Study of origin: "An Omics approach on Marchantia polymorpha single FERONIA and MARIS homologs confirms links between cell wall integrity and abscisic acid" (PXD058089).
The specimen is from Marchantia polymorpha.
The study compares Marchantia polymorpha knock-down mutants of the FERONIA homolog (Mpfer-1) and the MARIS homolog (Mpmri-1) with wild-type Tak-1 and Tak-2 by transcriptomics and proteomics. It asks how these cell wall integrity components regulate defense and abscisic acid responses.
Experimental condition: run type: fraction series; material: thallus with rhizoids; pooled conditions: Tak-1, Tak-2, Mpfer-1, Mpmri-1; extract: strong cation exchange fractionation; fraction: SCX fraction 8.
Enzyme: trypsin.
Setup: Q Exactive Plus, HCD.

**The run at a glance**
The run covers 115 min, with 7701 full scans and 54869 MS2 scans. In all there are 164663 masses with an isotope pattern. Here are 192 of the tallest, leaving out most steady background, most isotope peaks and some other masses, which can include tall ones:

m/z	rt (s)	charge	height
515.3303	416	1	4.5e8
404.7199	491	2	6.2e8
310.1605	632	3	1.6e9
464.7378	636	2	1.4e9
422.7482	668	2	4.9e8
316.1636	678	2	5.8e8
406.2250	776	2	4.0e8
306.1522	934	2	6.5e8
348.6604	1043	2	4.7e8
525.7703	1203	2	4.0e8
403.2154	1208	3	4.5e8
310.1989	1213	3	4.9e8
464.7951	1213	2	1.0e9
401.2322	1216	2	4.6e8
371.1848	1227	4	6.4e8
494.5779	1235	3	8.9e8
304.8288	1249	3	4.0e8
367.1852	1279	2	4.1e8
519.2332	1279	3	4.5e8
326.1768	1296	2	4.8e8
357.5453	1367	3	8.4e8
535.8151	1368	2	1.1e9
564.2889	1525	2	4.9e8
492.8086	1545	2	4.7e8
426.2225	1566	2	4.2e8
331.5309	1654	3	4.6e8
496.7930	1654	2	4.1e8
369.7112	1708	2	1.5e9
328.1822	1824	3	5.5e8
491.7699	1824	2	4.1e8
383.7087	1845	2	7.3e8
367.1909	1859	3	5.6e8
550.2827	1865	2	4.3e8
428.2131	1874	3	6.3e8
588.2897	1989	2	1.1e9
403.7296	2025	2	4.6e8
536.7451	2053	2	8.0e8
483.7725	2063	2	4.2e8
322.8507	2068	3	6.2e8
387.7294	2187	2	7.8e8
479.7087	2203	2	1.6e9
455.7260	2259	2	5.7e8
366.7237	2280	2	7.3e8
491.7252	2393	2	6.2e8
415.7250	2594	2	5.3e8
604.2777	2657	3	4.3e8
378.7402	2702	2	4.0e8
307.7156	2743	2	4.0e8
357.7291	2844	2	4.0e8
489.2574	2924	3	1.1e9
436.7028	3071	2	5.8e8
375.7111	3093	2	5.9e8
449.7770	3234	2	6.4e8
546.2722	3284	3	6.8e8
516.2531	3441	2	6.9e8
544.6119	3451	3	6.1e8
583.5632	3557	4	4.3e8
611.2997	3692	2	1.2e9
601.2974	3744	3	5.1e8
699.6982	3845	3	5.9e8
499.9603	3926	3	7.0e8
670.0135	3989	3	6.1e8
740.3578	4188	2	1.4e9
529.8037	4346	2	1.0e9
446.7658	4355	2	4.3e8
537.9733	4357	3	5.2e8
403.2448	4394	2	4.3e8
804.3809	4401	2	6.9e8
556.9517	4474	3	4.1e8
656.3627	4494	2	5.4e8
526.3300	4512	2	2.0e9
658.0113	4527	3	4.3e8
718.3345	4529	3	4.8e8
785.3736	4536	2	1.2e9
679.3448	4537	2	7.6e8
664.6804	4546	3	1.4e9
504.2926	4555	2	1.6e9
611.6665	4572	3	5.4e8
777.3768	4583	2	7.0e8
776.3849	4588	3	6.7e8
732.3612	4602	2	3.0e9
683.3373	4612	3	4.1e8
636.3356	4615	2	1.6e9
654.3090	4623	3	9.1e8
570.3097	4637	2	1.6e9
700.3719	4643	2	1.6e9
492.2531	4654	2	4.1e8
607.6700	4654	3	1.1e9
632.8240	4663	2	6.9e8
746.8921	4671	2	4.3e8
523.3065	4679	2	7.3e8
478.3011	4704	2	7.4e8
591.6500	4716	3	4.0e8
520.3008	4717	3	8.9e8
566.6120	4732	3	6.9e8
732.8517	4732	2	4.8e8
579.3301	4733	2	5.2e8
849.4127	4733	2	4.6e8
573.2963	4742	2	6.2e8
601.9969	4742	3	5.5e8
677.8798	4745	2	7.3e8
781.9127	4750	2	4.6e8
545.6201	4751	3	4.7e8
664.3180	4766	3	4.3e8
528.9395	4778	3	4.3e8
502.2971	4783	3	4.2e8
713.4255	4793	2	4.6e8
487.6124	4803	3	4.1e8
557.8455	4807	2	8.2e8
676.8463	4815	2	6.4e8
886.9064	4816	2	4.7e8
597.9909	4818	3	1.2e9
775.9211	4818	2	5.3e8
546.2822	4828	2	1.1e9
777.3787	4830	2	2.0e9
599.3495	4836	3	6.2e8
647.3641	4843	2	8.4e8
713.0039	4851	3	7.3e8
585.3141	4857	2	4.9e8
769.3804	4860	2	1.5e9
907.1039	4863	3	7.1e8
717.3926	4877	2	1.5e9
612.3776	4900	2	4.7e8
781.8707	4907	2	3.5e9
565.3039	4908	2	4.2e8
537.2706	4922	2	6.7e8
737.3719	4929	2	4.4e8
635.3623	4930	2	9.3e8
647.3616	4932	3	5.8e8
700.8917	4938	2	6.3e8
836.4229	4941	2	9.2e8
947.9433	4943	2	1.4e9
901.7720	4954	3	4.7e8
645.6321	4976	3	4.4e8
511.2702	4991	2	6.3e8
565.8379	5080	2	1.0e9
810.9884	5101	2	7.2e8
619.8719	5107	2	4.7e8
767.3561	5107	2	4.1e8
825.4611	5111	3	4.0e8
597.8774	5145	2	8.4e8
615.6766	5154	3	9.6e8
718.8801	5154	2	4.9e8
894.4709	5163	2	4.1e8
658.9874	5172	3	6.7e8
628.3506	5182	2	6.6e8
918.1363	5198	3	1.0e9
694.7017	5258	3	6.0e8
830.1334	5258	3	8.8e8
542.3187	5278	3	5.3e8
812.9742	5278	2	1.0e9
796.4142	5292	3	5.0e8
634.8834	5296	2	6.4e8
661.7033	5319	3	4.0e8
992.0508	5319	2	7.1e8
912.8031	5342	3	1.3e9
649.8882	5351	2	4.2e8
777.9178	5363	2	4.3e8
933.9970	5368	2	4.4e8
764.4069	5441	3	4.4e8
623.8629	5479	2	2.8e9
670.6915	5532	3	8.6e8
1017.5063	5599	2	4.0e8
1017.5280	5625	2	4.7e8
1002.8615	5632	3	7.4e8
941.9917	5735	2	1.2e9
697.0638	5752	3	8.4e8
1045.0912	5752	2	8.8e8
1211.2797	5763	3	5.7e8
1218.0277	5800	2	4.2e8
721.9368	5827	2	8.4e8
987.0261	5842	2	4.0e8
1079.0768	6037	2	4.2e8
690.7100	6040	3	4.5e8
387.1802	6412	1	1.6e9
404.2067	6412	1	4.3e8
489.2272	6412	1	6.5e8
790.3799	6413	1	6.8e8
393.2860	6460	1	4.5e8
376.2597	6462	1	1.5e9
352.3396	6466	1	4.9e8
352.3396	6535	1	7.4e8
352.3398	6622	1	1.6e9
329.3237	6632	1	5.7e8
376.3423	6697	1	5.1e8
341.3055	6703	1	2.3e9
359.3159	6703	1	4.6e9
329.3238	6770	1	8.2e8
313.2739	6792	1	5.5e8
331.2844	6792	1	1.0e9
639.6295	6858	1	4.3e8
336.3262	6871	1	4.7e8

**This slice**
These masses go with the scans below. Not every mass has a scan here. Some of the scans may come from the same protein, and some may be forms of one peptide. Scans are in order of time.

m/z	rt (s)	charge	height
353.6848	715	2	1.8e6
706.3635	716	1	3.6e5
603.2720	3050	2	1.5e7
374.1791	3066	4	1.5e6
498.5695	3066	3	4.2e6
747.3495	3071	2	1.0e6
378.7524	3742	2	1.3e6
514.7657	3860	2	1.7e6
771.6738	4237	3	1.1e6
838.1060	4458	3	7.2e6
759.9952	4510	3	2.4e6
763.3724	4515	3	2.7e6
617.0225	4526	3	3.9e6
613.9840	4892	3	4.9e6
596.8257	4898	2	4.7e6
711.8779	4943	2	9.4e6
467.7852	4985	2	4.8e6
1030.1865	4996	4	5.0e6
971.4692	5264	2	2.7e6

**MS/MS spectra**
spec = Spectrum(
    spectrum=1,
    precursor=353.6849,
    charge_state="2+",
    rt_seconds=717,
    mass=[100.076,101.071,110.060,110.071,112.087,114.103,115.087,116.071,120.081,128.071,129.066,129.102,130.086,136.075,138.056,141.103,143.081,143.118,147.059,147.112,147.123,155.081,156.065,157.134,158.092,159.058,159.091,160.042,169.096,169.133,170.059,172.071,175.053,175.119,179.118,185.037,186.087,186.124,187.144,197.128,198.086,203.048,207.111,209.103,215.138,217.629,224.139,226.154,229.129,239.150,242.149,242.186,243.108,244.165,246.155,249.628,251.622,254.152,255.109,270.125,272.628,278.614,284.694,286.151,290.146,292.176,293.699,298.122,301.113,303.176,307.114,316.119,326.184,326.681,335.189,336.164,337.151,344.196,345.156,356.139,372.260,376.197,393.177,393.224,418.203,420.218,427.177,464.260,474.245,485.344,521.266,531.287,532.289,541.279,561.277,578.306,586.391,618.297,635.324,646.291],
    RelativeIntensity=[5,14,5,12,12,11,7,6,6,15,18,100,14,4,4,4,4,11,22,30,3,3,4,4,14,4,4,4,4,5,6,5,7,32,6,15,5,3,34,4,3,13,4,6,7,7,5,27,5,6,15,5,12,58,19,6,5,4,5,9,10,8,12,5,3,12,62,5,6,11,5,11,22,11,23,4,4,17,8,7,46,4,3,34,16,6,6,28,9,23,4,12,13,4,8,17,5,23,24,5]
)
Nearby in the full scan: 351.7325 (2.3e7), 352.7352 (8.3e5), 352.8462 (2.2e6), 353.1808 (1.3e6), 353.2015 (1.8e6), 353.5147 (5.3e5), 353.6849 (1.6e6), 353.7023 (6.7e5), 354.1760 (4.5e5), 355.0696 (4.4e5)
Candidate: AGNAFAR
Est. probability: 99%
Explained peaks: 101.07 a2, 112.09 imm(R-NH3), 120.08 imm(F), 129.07 b2, 158.09 y1-NH3, 175.12 y1, 229.13 y2-NH3, 243.11 b3, 246.16 y2, 376.20 y3-NH3, 393.22 y3, 464.26 y4, 561.28 y5-NH3, 578.31 y5, 618.30 y6-NH3, 635.32 y6

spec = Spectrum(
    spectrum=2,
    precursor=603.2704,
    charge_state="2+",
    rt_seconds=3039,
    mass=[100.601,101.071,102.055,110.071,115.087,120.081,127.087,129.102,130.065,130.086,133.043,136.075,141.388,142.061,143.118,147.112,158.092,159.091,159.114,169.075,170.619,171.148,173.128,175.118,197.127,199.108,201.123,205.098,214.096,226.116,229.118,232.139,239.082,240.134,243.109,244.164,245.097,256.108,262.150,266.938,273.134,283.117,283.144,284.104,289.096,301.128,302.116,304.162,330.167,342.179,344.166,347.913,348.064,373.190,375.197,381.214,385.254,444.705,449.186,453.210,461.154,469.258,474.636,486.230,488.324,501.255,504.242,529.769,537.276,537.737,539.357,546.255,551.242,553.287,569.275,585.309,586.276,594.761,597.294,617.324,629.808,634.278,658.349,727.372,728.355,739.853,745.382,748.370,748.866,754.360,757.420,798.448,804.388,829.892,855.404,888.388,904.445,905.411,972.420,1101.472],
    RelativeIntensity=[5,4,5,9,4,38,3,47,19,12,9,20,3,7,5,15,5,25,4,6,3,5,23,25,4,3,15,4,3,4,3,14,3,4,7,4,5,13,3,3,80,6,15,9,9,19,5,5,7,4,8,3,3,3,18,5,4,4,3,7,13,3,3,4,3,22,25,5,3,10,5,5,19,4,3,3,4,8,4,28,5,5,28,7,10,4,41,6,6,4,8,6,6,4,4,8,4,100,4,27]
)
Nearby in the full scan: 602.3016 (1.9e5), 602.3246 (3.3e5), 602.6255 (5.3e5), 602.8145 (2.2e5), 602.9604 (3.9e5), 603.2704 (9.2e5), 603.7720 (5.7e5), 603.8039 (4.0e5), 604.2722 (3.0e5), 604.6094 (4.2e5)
Candidate: NWC[Carbamidomethyl]QIEAER
Est. probability: 99%
Explained peaks: 101.07 imm(Q), 102.06 imm(E), 133.04 imm(C(cam)), 158.09 y1-NH3, 159.09 imm(W), 175.12 y1, 273.13 a2, 283.12 b2-H2O, 284.10 b2-NH3, 289.10 int(C[Carbamidomethyl]Q), 301.13 b2, 304.16 y2, 373.19 y6++, 375.20 y3, 453.21 y7++, 461.15 b3, 486.23 y4-H2O, 504.24 y4, 537.74 y8-NH3++, 546.26 y8++, 594.76 parent-NH3++, 617.32 y5, 727.37 y6-H2O, 728.36 y6-NH3, 745.38 y6, 888.39 y7-NH3, 905.41 y7

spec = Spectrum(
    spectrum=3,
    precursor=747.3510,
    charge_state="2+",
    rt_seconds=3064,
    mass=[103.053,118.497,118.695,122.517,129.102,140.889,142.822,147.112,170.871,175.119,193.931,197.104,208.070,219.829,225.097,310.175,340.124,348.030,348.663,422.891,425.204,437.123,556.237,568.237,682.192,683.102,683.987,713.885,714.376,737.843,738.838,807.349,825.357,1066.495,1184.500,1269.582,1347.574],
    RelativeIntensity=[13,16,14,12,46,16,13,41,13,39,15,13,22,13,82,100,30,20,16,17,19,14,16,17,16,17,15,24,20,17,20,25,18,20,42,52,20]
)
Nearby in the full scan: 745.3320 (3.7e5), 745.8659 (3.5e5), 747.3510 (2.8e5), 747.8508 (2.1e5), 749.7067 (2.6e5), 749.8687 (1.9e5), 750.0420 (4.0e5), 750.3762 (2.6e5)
Candidate: SHDLDKEIMDYK
Est. probability: 99%
Explained peaks: 129.10 y1-H2O, 147.11 y1, 197.10 a2, 225.10 b2, 310.18 y2, 340.12 b3, 348.66 b6++, 425.20 y3, 556.24 y4, 568.24 b5, 738.84 parent-NH3++, 807.35 b7-H2O, 825.36 b7, 1184.50 b10, 1269.58 y10, 1347.57 b11

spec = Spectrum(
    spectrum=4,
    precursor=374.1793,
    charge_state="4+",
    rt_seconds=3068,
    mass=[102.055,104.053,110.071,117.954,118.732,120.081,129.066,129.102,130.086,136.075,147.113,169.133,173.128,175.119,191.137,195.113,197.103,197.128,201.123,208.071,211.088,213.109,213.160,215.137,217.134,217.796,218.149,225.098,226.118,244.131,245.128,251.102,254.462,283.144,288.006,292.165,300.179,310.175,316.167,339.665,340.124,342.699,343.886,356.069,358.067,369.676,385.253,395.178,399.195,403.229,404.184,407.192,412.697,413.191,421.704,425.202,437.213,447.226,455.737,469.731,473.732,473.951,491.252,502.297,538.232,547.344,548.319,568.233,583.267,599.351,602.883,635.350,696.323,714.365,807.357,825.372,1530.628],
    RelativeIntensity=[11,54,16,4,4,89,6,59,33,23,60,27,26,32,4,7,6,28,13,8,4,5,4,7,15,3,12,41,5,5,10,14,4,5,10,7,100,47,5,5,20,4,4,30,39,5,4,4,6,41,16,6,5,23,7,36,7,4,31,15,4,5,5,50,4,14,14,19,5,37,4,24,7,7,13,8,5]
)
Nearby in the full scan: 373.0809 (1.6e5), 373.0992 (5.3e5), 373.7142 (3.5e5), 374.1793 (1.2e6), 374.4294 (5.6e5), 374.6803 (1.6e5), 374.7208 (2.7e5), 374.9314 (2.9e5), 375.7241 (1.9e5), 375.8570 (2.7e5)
Same neutral mass as scan 3, in a different charge state and at about the same time. Shared peaks include scan 3's b2, b3, b5, b7, y1, y2 and y3.
Candidate: SHDLDKEIMDYK
Est. probability: 99%
Explained peaks: 102.06 imm(E), 104.05 imm(M), 110.07 imm(H), 129.10 y1-H2O, 130.09 y1-NH3, 136.08 imm(Y), 147.11 y1, 197.10 a2, 225.10 b2, 292.17 y2-H2O, 310.18 y2, 339.67 b6-H2O++, 340.12 b3, 369.68 parent-H2O++++, 404.18 b7-H2O++, 407.19 y3-H2O, 413.19 b7++, 425.20 y3, 469.73 b8++, 538.23 y4-H2O, 568.23 b5, 696.32 b6, 807.36 b7-H2O, 825.37 b7

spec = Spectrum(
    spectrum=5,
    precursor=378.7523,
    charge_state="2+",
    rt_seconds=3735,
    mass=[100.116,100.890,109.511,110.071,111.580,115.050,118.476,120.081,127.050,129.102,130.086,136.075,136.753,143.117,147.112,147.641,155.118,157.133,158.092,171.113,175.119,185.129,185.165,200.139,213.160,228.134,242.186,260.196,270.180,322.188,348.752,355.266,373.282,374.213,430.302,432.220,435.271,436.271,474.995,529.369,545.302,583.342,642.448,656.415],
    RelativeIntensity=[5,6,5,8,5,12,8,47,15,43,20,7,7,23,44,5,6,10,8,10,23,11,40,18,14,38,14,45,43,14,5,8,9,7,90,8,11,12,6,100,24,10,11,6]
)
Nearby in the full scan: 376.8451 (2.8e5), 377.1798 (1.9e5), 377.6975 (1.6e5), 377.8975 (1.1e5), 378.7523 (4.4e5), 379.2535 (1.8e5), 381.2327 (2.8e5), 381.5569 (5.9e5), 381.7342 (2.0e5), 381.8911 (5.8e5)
Candidate: GGIVGILK
Est. probability: 98%
Explained peaks: 115.05 b2, 129.10 y1-H2O, 130.09 y1-NH3, 143.12 int(GI-CO), 147.11 y1, 171.11 int(GI), 185.17 int(IV-CO), 200.14 a3, 213.16 int(IV), 228.13 b3, 242.19 y2-H2O, 260.20 y2, 270.18 int(GIV), 373.28 y3, 430.30 y4, 529.37 y5, 642.45 y6

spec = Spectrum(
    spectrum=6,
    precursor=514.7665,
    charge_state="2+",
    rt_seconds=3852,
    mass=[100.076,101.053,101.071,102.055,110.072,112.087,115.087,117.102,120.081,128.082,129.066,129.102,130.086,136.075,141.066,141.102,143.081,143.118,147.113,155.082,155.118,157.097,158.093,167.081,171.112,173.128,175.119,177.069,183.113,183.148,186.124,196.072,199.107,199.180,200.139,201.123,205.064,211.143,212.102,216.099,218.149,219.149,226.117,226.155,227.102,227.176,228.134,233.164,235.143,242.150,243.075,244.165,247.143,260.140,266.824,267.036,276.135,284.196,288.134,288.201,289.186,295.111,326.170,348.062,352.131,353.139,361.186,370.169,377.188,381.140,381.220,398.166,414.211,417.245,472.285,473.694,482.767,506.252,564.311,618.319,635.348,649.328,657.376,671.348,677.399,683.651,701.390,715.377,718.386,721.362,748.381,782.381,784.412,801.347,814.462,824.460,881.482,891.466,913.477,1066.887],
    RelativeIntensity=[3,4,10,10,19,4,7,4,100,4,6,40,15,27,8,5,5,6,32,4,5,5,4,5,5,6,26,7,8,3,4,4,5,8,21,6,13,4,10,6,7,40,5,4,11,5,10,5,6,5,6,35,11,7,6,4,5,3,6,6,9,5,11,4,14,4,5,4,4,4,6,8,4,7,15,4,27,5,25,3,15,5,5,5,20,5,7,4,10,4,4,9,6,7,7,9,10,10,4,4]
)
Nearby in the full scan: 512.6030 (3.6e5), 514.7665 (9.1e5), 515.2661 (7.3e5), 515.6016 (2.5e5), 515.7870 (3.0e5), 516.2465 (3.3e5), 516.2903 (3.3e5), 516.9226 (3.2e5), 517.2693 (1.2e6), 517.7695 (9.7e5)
Candidate: M[Oxidation]GFIFQAAK
Est. probability: 99%
Explained peaks: 101.07 imm(Q), 120.08 imm(F), 129.10 y1-H2O, 130.09 y1-NH3, 141.07 b2-CH4SO, 147.11 y1, 177.07 a2, 200.14 y2-H2O, 201.12 y2-NH3, 205.06 b2, 218.15 y2, 288.13 b3-CH4SO, 289.19 y3, 352.13 b3, 417.25 y4, 482.77 parent-CH4SO++, 506.25 parent-NH3++, 564.31 y5, 677.40 y6, 824.46 y7, 881.48 y8

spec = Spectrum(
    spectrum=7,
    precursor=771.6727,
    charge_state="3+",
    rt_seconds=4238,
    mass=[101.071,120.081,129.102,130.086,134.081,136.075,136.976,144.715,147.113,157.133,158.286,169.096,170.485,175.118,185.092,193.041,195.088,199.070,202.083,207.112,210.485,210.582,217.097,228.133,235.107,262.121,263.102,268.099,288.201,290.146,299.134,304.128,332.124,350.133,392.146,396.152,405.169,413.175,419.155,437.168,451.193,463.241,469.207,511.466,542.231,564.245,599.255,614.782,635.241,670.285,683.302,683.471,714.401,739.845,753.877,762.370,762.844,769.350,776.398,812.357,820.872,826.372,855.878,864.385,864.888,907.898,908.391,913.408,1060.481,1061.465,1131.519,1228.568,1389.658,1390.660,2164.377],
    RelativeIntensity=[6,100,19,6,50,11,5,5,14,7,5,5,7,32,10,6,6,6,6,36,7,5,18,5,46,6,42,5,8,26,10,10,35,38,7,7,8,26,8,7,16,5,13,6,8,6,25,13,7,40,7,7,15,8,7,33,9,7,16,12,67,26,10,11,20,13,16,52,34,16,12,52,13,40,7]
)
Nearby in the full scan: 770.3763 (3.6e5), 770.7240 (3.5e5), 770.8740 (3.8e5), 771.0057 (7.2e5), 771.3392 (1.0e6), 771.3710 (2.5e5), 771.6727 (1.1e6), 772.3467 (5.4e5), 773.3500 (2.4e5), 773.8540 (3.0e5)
Candidate: FDSFSSPSNNPAFSGVAGHDDR with an M+2 precursor
Est. probability: 99%
Explained peaks: 120.08 imm(F), 169.10 int(PA), 175.12 y1, 185.09 int(SP), 195.09 int(GH), 202.08 int(SN), 228.13 int(GVA), 235.11 a2, 263.10 b2, 290.15 y2, 299.13 int(PSN), 332.12 b3-H2O, 350.13 b3, 405.17 y3, 413.18 int(PSNN), 437.17 int(DSFS), 542.23 y4, 599.26 y5, 614.78 y12++, 670.29 y6, 769.35 y7, 812.36 y16-NH3++, 820.87 y16++, 826.37 y8, 855.88 y17-NH3++, 864.39 y17++, 864.89 y17++ isotope, 907.90 y18++, 913.41 y9, 1060.48 y10, 1131.52 y11, 1228.57 y12

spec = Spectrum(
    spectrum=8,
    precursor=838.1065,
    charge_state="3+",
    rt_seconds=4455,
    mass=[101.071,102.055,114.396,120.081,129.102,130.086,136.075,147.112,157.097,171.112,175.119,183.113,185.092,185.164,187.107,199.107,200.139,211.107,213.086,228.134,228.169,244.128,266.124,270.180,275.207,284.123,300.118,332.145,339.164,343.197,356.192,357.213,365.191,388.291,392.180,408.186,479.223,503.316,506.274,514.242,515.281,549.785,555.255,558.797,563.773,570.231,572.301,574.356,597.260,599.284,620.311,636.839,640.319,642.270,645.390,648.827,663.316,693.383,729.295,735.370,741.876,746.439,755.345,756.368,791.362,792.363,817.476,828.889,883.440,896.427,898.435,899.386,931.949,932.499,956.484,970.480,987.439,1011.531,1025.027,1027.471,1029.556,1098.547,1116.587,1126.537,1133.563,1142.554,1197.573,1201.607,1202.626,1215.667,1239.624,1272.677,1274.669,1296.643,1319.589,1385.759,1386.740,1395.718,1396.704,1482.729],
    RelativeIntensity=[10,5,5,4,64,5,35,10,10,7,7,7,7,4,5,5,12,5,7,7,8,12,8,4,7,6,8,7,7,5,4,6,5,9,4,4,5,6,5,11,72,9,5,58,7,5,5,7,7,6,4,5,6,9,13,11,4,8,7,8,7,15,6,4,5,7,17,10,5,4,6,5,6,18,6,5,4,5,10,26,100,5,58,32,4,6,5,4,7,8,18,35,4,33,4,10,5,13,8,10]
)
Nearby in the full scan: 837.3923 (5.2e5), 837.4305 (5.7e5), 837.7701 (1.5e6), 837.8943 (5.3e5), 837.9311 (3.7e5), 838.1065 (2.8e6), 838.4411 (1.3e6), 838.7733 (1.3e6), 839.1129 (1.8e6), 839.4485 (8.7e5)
Candidate: VKDTQYYEVLGVSPDATAADIKK with an M+1 precursor
Est. probability: 99%
Explained peaks: 101.07 imm(Q), 102.06 imm(E), 129.10 y1-H2O, 130.09 y1-NH3, 136.08 imm(Y), 147.11 y1, 157.10 int(GV), 171.11 int(LG), 185.09 int(SP), 187.11 int(VS), 213.09 int(PD), 228.17 b2, 244.13 int(KD), 270.18 int(VLG), 275.21 y2, 284.12 int(PDA), 300.12 int(SPD), 343.20 b3, 357.21 int(DIK), 388.29 y3, 392.18 int(YEV), 503.32 y4, 506.27 y10-H2O++, 514.24 b8++, 515.28 y10++, 555.26 b9-NH3++, 558.80 y11++, 563.77 b9++, 572.30 b5, 574.36 y5, 620.31 b10++, 636.84 y13++, 645.39 y6, 648.83 b11++, 693.38 y14++, 735.37 b6, 741.88 b13++, 746.44 y7, 817.48 y8, 883.44 b16++, 898.44 b7, 932.50 y9, 1027.47 b8, 1029.56 y10, 1098.55 a9, 1116.59 y11, 1126.54 b9, 1133.56 y21-H2O++, 1239.62 b10, 1272.68 y13, 1296.64 b11, 1385.76 y14, 1395.72 b12

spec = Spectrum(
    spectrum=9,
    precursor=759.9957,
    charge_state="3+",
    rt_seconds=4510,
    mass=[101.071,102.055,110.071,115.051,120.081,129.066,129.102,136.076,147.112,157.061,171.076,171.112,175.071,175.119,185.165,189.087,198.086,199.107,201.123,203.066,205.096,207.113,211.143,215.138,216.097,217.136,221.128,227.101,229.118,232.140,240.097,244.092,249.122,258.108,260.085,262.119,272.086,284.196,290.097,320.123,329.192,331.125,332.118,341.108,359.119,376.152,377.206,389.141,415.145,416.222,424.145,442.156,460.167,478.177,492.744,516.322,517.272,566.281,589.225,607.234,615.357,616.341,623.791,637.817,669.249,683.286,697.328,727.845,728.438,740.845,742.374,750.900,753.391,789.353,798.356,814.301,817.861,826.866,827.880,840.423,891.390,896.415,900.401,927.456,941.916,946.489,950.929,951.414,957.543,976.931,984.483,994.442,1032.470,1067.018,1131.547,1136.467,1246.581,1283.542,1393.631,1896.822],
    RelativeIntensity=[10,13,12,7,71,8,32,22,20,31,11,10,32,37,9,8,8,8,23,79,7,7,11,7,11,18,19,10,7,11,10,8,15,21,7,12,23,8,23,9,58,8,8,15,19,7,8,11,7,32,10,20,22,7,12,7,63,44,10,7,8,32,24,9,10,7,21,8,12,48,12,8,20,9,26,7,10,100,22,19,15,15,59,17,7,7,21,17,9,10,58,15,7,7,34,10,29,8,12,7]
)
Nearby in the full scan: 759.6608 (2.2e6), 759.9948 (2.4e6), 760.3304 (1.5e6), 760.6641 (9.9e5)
Candidate: SDSSTFGDSFDFGSSHVTSPGR with an M+1 precursor
Est. probability: 99%
Explained peaks: 110.07 imm(H), 120.08 imm(F), 171.08 int(ST-H2O), 175.07 a2, 175.12 y1, 189.09 int(ST), 201.12 int(VT), 203.07 b2, 205.10 int(FG), 221.13 int(TF-CO), 232.14 y2, 249.12 int(TF), 260.09 int(GDS), 272.09 b3-H2O, 290.10 b3, 320.12 int(FGD), 329.19 y3, 359.12 b4-H2O, 377.21 y7++, 416.22 y4, 460.17 b5-H2O, 478.18 b5, 492.74 y10++, 517.27 y5, 566.28 y11++, 607.23 b6-H2O, 616.34 y6, 623.79 y12++, 697.33 y13++, 740.85 y14++, 753.39 y7, 789.35 y15-H2O++, 798.36 y15++, 817.86 y16-H2O++, 826.87 y16++, 840.42 y8, 891.39 y17-H2O++, 900.40 y17++, 927.46 y9, 941.92 y18-H2O++, 950.93 y18++, 984.48 y10, 994.44 y19++, 1131.55 y11, 1246.58 y12, 1393.63 y13

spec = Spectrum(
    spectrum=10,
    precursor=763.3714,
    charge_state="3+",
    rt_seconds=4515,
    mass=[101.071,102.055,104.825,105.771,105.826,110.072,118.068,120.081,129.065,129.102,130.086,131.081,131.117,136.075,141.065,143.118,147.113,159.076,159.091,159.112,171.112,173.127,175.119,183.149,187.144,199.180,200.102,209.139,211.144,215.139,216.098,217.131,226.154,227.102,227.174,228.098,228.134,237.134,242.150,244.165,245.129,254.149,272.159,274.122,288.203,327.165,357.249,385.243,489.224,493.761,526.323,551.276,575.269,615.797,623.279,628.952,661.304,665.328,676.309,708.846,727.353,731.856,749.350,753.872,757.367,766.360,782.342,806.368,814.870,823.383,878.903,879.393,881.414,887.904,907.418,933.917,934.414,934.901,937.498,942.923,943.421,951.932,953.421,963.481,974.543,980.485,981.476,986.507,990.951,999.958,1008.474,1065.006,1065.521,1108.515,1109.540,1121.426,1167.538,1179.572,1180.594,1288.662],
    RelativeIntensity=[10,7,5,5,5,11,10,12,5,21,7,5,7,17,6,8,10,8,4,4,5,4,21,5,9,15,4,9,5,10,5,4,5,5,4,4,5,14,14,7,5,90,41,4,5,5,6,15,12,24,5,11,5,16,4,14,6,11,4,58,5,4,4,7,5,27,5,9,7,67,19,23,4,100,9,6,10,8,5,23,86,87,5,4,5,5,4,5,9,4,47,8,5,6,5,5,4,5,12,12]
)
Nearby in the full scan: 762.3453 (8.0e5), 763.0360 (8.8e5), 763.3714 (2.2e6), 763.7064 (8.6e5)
Candidate: GTLLQENDSVEDEIVRPC[Carbamidomethyl]GR with an M+1 precursor
Est. probability: 99%
Explained peaks: 101.07 imm(Q), 102.06 imm(E), 131.08 a2, 141.07 b2-H2O, 159.08 b2, 175.12 y1, 187.14 int(TL-CO), 199.18 int(LL-CO), 215.14 int(TL), 227.17 int(LL), 242.15 int(LQ), 244.17 a3, 254.15 b3-H2O, 272.16 b3, 357.25 a4, 385.24 b4, 489.22 y4, 493.76 y8++, 551.28 y9++, 615.80 y10++, 665.33 y11++, 708.85 y12++, 757.37 parent-NH3+++, 766.36 y13++, 814.87 y14-NH3++, 823.38 y14++, 878.90 y15-H2O++, 879.39 y15-NH3++, 887.90 y15++, 942.92 y16-H2O++, 943.42 y16-NH3++, 951.93 y16++, 999.96 y17-NH3++, 1008.47 y17++, 1065.01 y18++

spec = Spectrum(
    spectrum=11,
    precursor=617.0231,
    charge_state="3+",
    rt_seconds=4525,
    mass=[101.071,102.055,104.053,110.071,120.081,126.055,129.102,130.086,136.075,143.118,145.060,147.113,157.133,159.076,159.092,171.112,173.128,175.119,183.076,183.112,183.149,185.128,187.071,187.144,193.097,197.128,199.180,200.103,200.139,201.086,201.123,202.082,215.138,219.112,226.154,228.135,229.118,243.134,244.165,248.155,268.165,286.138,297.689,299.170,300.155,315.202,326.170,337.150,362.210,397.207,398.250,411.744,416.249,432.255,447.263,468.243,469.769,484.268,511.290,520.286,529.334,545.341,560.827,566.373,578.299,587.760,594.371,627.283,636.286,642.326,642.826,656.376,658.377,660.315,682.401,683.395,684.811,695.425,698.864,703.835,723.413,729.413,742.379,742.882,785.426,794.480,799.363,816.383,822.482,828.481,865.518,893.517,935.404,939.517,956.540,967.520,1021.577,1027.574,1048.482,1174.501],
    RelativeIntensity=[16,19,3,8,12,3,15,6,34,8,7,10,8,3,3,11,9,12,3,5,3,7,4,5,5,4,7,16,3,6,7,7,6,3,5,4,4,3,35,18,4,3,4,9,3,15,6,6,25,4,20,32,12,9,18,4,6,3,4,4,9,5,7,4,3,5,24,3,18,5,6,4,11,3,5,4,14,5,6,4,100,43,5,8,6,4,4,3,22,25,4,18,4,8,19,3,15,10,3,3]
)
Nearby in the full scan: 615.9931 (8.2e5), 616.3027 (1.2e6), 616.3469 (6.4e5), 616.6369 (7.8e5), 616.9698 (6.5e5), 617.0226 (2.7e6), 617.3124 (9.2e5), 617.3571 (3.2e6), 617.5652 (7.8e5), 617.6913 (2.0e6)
Candidate: RAVAPVEVAQVAEITAPK
Est. probability: 99%
Explained peaks: 101.07 imm(Q), 102.06 imm(E), 129.10 y1-H2O, 130.09 y1-NH3, 143.12 int(AV-CO), 147.11 y1, 171.11 int(AV), 183.08 int(AE-H2O), 187.14 int(IT-CO), 197.13 int(PV), 200.10 int(AQ), 200.14 int(QV-CO), 201.09 int(AE), 201.12 int(VE-CO), 215.14 int(IT), 226.15 y2-H2O, 228.14 int(QV), 229.12 int(VE), 243.13 int(EI), 244.17 y2, 248.16 b5++, 268.17 int(VAP), 297.69 b6++, 299.17 int(VAQ), 300.16 int(EVA), 315.20 y3, 326.17 int(PVE), 362.21 b7++, 397.21 int(APVE), 398.25 b4, 411.74 b8++, 416.25 y4, 447.26 b9++, 469.77 y9-H2O++, 511.29 b10++, 529.33 y5, 560.83 b11++, 566.37 a6, 594.37 b6, 658.38 y6, 723.41 b7, 729.41 y7, 822.48 b8, 828.48 y8, 865.52 a9, 893.52 b9, 939.52 y9-NH3, 956.54 y9, 1021.58 b10, 1027.57 y10
Likely interfering peptide: SGGYSIEDNELHIGLSR [z=3] - 145.06 b2, 175.12 y1, 202.08 b3, 432.26 y4, 545.34 y5, 682.40 y6

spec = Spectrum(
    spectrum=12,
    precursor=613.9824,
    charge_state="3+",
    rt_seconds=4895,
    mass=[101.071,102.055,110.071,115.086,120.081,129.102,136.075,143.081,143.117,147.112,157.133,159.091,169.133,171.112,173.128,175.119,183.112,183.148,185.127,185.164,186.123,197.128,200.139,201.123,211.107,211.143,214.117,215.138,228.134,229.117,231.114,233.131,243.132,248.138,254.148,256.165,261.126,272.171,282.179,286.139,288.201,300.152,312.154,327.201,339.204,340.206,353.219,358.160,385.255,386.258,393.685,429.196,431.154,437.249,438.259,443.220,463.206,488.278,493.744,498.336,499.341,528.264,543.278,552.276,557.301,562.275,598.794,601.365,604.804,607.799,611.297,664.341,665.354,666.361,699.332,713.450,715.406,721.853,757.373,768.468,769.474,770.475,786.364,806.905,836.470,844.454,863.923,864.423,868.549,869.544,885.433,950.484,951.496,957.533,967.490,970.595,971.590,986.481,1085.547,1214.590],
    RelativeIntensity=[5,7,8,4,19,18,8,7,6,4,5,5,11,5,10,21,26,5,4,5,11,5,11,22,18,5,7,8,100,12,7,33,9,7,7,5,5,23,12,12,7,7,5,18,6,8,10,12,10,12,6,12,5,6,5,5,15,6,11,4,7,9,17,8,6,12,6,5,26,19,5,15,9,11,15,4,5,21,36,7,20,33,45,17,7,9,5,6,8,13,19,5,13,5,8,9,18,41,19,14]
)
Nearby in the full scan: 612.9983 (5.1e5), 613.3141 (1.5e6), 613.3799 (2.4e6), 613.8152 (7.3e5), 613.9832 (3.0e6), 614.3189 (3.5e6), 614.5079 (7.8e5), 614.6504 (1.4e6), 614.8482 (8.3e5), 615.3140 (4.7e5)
Candidate: LNVADIEVTVSHVC[Carbamidomethyl]QR
Est. probability: 99%
Explained peaks: 101.07 imm(Q), 102.06 imm(E), 110.07 imm(H), 143.12 int(VA-CO), 171.11 int(VA), 173.13 int(VT-CO), 175.12 y1, 183.11 int(VT-H2O), 186.12 int(NV-CO), 200.14 a2, 201.12 int(VT), 211.11 b2-NH3, 214.12 int(NV), 215.14 int(IE-CO), 228.13 b2, 229.12 int(DI), 243.13 int(IE), 286.14 int(VAD), 300.15 int(ADI), 327.20 b3, 358.16 int(DIE), 393.69 y6++, 429.20 int(ADIE), 443.22 y7++, 463.21 y3, 493.74 y8++, 543.28 y9++, 562.28 y4, 598.79 y10-H2O++, 607.80 y10++, 664.34 y11++, 699.33 y5, 721.85 y12++, 757.37 y13++, 786.36 y6, 806.91 y14++, 863.92 y15++, 864.42 y15++ isotope, 885.43 y7, 986.48 y8, 1085.55 y9, 1214.59 y10

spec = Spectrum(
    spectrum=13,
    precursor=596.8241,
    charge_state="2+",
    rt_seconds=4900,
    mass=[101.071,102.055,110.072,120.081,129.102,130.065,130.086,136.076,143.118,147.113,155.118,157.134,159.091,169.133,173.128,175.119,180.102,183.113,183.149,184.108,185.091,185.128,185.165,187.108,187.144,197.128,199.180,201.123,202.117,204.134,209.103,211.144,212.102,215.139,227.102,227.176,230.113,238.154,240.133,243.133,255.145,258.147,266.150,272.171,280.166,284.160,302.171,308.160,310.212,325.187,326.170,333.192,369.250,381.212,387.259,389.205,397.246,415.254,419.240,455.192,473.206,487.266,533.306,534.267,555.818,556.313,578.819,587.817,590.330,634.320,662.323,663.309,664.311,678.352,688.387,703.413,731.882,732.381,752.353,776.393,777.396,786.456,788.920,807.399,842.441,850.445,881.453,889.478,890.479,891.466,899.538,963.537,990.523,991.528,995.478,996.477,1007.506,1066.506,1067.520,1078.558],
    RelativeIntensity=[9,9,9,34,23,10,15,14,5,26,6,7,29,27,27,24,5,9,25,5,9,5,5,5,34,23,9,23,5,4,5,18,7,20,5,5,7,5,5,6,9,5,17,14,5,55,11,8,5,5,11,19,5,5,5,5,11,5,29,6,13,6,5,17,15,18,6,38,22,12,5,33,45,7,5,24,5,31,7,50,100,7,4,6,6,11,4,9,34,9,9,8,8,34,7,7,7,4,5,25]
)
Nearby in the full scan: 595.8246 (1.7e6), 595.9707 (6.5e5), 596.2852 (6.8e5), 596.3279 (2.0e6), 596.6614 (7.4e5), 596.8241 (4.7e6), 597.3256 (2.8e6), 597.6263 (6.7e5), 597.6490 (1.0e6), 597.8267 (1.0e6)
Candidate: QTLM[Oxidation]LGSLWK
Est. probability: 99%
Explained peaks: 101.07 a1, 129.10 y1-H2O, 130.09 y1-NH3, 147.11 y1, 159.09 imm(W), 202.12 a2, 212.10 b2-H2O, 230.11 b2, 325.19 b3-H2O, 326.17 b3-NH3, 333.19 y2, 473.21 b4-NH3, 533.31 y4, 587.82 parent-H2O++, 590.33 y5, 703.41 y6, 842.44 b8-H2O, 850.45 y7, 899.54 y8-CH4SO, 963.54 y8

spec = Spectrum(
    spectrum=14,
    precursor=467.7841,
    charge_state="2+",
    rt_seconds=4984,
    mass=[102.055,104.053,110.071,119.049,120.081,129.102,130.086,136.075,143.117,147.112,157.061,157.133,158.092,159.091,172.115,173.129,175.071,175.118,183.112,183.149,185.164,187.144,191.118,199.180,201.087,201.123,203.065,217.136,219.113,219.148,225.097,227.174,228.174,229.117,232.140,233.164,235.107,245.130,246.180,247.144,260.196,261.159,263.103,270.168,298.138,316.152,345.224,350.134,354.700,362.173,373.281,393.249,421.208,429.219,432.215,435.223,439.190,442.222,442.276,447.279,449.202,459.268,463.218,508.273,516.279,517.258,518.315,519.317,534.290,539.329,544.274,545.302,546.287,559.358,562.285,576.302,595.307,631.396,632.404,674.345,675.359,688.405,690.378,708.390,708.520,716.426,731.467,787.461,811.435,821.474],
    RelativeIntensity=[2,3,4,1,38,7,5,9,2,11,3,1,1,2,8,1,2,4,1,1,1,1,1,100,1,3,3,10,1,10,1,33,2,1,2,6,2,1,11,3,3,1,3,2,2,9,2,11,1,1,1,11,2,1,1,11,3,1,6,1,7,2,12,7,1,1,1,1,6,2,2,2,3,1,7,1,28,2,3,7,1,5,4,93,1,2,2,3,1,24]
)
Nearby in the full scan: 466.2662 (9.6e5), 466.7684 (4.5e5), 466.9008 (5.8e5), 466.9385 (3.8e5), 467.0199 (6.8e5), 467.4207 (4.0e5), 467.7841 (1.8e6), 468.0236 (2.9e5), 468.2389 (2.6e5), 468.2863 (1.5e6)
Candidate: LLLSDFVK
Est. probability: 98%
Explained peaks: 120.08 imm(F), 129.10 y1-H2O, 130.09 y1-NH3, 147.11 y1, 173.13 int(LS-CO), 175.07 int(SD-CO), 183.11 int(LS-H2O), 199.18 a2, 201.12 int(LS), 203.07 int(SD), 219.15 int(FV-CO), 227.17 b2, 235.11 int(DF-CO), 246.18 y2, 247.14 int(FV), 263.10 int(DF), 298.14 int(LSD-H2O), 316.15 int(LSD), 350.13 int(SDF), 354.70 y6++, 362.17 int(DFV), 393.25 y3, 449.20 int(SDFV), 459.27 parent-NH3++, 463.22 int(LSDF), 508.27 y4, 595.31 y5, 690.38 y6-H2O, 708.39 y6, 821.47 y7

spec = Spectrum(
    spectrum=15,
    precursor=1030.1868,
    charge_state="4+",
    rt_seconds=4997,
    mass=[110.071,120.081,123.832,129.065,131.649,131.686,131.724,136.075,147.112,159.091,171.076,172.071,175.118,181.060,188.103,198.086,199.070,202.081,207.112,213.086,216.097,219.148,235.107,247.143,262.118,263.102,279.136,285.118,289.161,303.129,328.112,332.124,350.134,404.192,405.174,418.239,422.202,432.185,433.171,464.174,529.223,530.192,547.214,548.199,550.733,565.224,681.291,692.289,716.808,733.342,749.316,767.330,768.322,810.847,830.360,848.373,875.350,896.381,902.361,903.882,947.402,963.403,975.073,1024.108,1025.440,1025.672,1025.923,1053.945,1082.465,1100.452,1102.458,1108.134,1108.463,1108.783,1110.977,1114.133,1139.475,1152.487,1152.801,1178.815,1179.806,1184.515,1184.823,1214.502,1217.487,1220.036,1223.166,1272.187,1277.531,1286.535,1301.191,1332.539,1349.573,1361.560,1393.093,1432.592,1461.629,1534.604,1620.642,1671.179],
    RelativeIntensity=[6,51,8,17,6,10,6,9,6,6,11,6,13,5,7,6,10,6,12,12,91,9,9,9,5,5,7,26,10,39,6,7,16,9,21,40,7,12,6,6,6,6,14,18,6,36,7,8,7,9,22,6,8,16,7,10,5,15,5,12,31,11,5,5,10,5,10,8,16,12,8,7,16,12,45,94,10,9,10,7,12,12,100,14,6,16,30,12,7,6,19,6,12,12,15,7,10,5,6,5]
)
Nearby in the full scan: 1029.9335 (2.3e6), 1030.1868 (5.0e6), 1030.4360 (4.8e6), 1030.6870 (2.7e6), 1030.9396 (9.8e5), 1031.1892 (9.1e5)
Candidate: TNSFDPDPSSFHSGSDAFGGGGVSWSTAFNHDDEADSGVR with an M+1 precursor
Est. probability: 99%
Explained peaks: 110.07 imm(H), 120.08 imm(F), 159.09 imm(W), 172.07 int(GGG), 175.12 y1, 188.10 a2, 198.09 b2-H2O, 199.07 b2-NH3, 202.08 int(NS), 207.11 int(SF-CO), 213.09 int(DP), 216.10 b2, 235.11 int(SF), 262.12 int(FN), 263.10 int(FD), 285.12 b3-H2O, 303.13 b3, 328.11 int(DPD), 332.12 int(SFD-H2O), 350.13 int(SFD), 418.24 y4, 432.19 b4-H2O, 433.17 b4-NH3, 464.17 int(NSFD), 547.21 b5-H2O, 548.20 b5-NH3, 550.73 y10++, 565.22 b5, 681.29 y12++, 716.81 y13++, 733.34 y7, 767.33 y14++, 810.85 y15++, 830.36 y8-H2O, 848.37 y8, 875.35 b17++, 903.88 y16++, 947.40 y17++, 963.40 y9, 1025.44 y19++, 1025.67 parent-NH3++++, 1025.92 b21-NH3++, 1053.95 y20++, 1082.47 y21++, 1100.45 y10, 1102.46 y22-NH3++, 1110.98 y22++, 1114.13 y33+++, 1152.49 y34+++, 1184.52 y23++, 1184.82 y35+++, 1214.50 y11, 1220.04 y24++, 1223.17 y36+++, 1272.19 y37+++, 1277.53 y25++, 1301.19 y38+++, 1332.54 b12, 1349.57 y27++, 1361.56 y12, 1393.09 y28++, 1432.59 y13, 1461.63 y29++

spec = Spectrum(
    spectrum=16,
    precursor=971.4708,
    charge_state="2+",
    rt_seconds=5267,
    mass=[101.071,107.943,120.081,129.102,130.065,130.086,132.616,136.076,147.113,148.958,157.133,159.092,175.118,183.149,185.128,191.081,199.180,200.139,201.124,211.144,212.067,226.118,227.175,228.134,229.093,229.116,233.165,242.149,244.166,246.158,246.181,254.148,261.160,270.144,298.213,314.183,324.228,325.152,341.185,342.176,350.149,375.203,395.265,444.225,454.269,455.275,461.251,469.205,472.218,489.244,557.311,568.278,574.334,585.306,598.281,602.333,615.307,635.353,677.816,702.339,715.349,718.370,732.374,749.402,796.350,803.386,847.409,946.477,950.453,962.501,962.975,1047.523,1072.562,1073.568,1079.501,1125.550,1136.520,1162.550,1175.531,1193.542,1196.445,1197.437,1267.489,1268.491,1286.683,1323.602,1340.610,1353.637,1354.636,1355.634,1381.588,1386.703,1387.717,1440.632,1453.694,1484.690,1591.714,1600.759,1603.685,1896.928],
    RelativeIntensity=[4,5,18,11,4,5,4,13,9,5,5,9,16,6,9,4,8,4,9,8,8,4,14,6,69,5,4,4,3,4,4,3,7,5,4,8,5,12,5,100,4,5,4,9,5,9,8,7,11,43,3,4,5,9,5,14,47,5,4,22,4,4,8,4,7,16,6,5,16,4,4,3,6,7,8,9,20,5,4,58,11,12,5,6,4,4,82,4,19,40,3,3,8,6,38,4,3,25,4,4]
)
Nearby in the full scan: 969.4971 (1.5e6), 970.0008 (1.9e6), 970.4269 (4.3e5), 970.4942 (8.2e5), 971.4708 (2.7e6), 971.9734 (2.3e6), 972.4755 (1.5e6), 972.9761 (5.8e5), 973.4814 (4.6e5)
Candidate: NNLFIFGGEFTSPNQEK
Est. probability: 99%
Explained peaks: 101.07 imm(Q), 120.08 imm(F), 129.10 y1-H2O, 130.09 y1-NH3, 147.11 y1, 200.14 int(NL-CO), 212.07 b2-NH3, 228.13 int(NL), 229.09 b2, 233.17 int(LF-CO), 261.16 int(LF), 314.18 a3, 325.15 b3-NH3, 342.18 b3, 375.20 int(NLF), 461.25 a4, 469.21 int(PNQE), 472.22 b4-NH3, 489.24 b4, 574.33 a5, 585.31 b5-NH3, 598.28 y5-NH3, 602.33 b5, 615.31 y5, 702.34 y6, 732.37 b6-NH3, 749.40 b6, 803.39 y7, 950.45 y8, 1079.50 y9, 1136.52 y10, 1175.53 y11-H2O, 1193.54 y11, 1340.61 y12, 1453.69 y13, 1600.76 y14
Likely interfering peptide: LLLYDYDTVELANMNR [z=2] - 175.12 y1, 227.18 b2, 718.37 y6, 847.41 y7, 946.48 y8, 1047.52 y9, 1162.55 y10, 1440.63 y12

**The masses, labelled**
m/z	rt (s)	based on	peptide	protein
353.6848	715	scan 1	AGNAFAR	Uncharacterized protein (A0A176VWI1)
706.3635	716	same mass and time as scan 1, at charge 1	AGNAFAR	Uncharacterized protein (A0A176VWI1)
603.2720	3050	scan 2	NWC[Carbamidomethyl]QIEAER	J domain-containing protein (A0A176W703)
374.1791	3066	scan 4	SHDLDKEIMDYK	Uncharacterized protein (A0A176VWI1)
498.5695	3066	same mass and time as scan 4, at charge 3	SHDLDKEIMDYK	Uncharacterized protein (A0A176VWI1)
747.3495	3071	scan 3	SHDLDKEIMDYK	Uncharacterized protein (A0A176VWI1)
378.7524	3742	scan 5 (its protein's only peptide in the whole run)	GGIVGILK	Nodulin-like domain-containing protein (A0AAF6BN52) (rests on one peptide)
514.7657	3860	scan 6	M[Oxidation]GFIFQAAK	J domain-containing protein (A0A176W703)
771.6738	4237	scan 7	FDSFSSPSNNPAFSGVAGHDDR with an M+2 precursor	Uncharacterized protein (A0A176VWI1)
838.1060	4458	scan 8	VKDTQYYEVLGVSPDATAADIKK with an M+1 precursor	J domain-containing protein (A0A176W703)
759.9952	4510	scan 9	SDSSTFGDSFDFGSSHVTSPGR with an M+1 precursor	Uncharacterized protein (A0A176VWI1)
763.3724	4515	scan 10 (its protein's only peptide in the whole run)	GTLLQENDSVEDEIVRPC[Carbamidomethyl]GR with an M+1 precursor	DUF4110 domain-containing protein (A0AAF6ASZ0) (rests on one peptide)
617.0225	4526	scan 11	RAVAPVEVAQVAEITAPK	Uncharacterized protein (A0A176VWI1)
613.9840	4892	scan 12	LNVADIEVTVSHVC[Carbamidomethyl]QR	J domain-containing protein (A0A176W703)
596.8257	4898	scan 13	QTLM[Oxidation]LGSLWK	J domain-containing protein (A0A176W703)
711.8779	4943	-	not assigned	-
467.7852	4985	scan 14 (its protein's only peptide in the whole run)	LLLSDFVK	Uncharacterized protein (A0A176VWJ9) (rests on one peptide)
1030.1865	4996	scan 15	TNSFDPDPSSFHSGSDAFGGGGVSWSTAFNHDDEADSGVR with an M+1 precursor	Uncharacterized protein (A0A176VWI1)
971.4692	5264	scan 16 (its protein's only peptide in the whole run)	NNLFIFGGEFTSPNQEK	DUF4110 domain-containing protein (A0AAF6ASZ0) (rests on one peptide)

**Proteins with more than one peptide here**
- Scans 1, 3, 4, 7, 9, 11 and 15: 6 peptides of Uncharacterized protein (AXG93_48s1110, A0A176VWI1). These scans cover residues 607-618, 799-816, 938-977, 1004-1025 and 1086-1114 of its 1189 residues.
- Scans 2, 6, 8, 12 and 13: 5 peptides of J domain-containing protein (AXG93_684s1160, A0A176W703). These scans cover residues 2-24, 159-167, 260-285 and 307-315 of its 480 residues.
- Scans 10 and 16: 2 peptides of DUF4110 domain-containing protein (Mp_1g22040, A0AAF6ASZ0). These scans cover residues 135-151 and 406-425 of its 652 residues.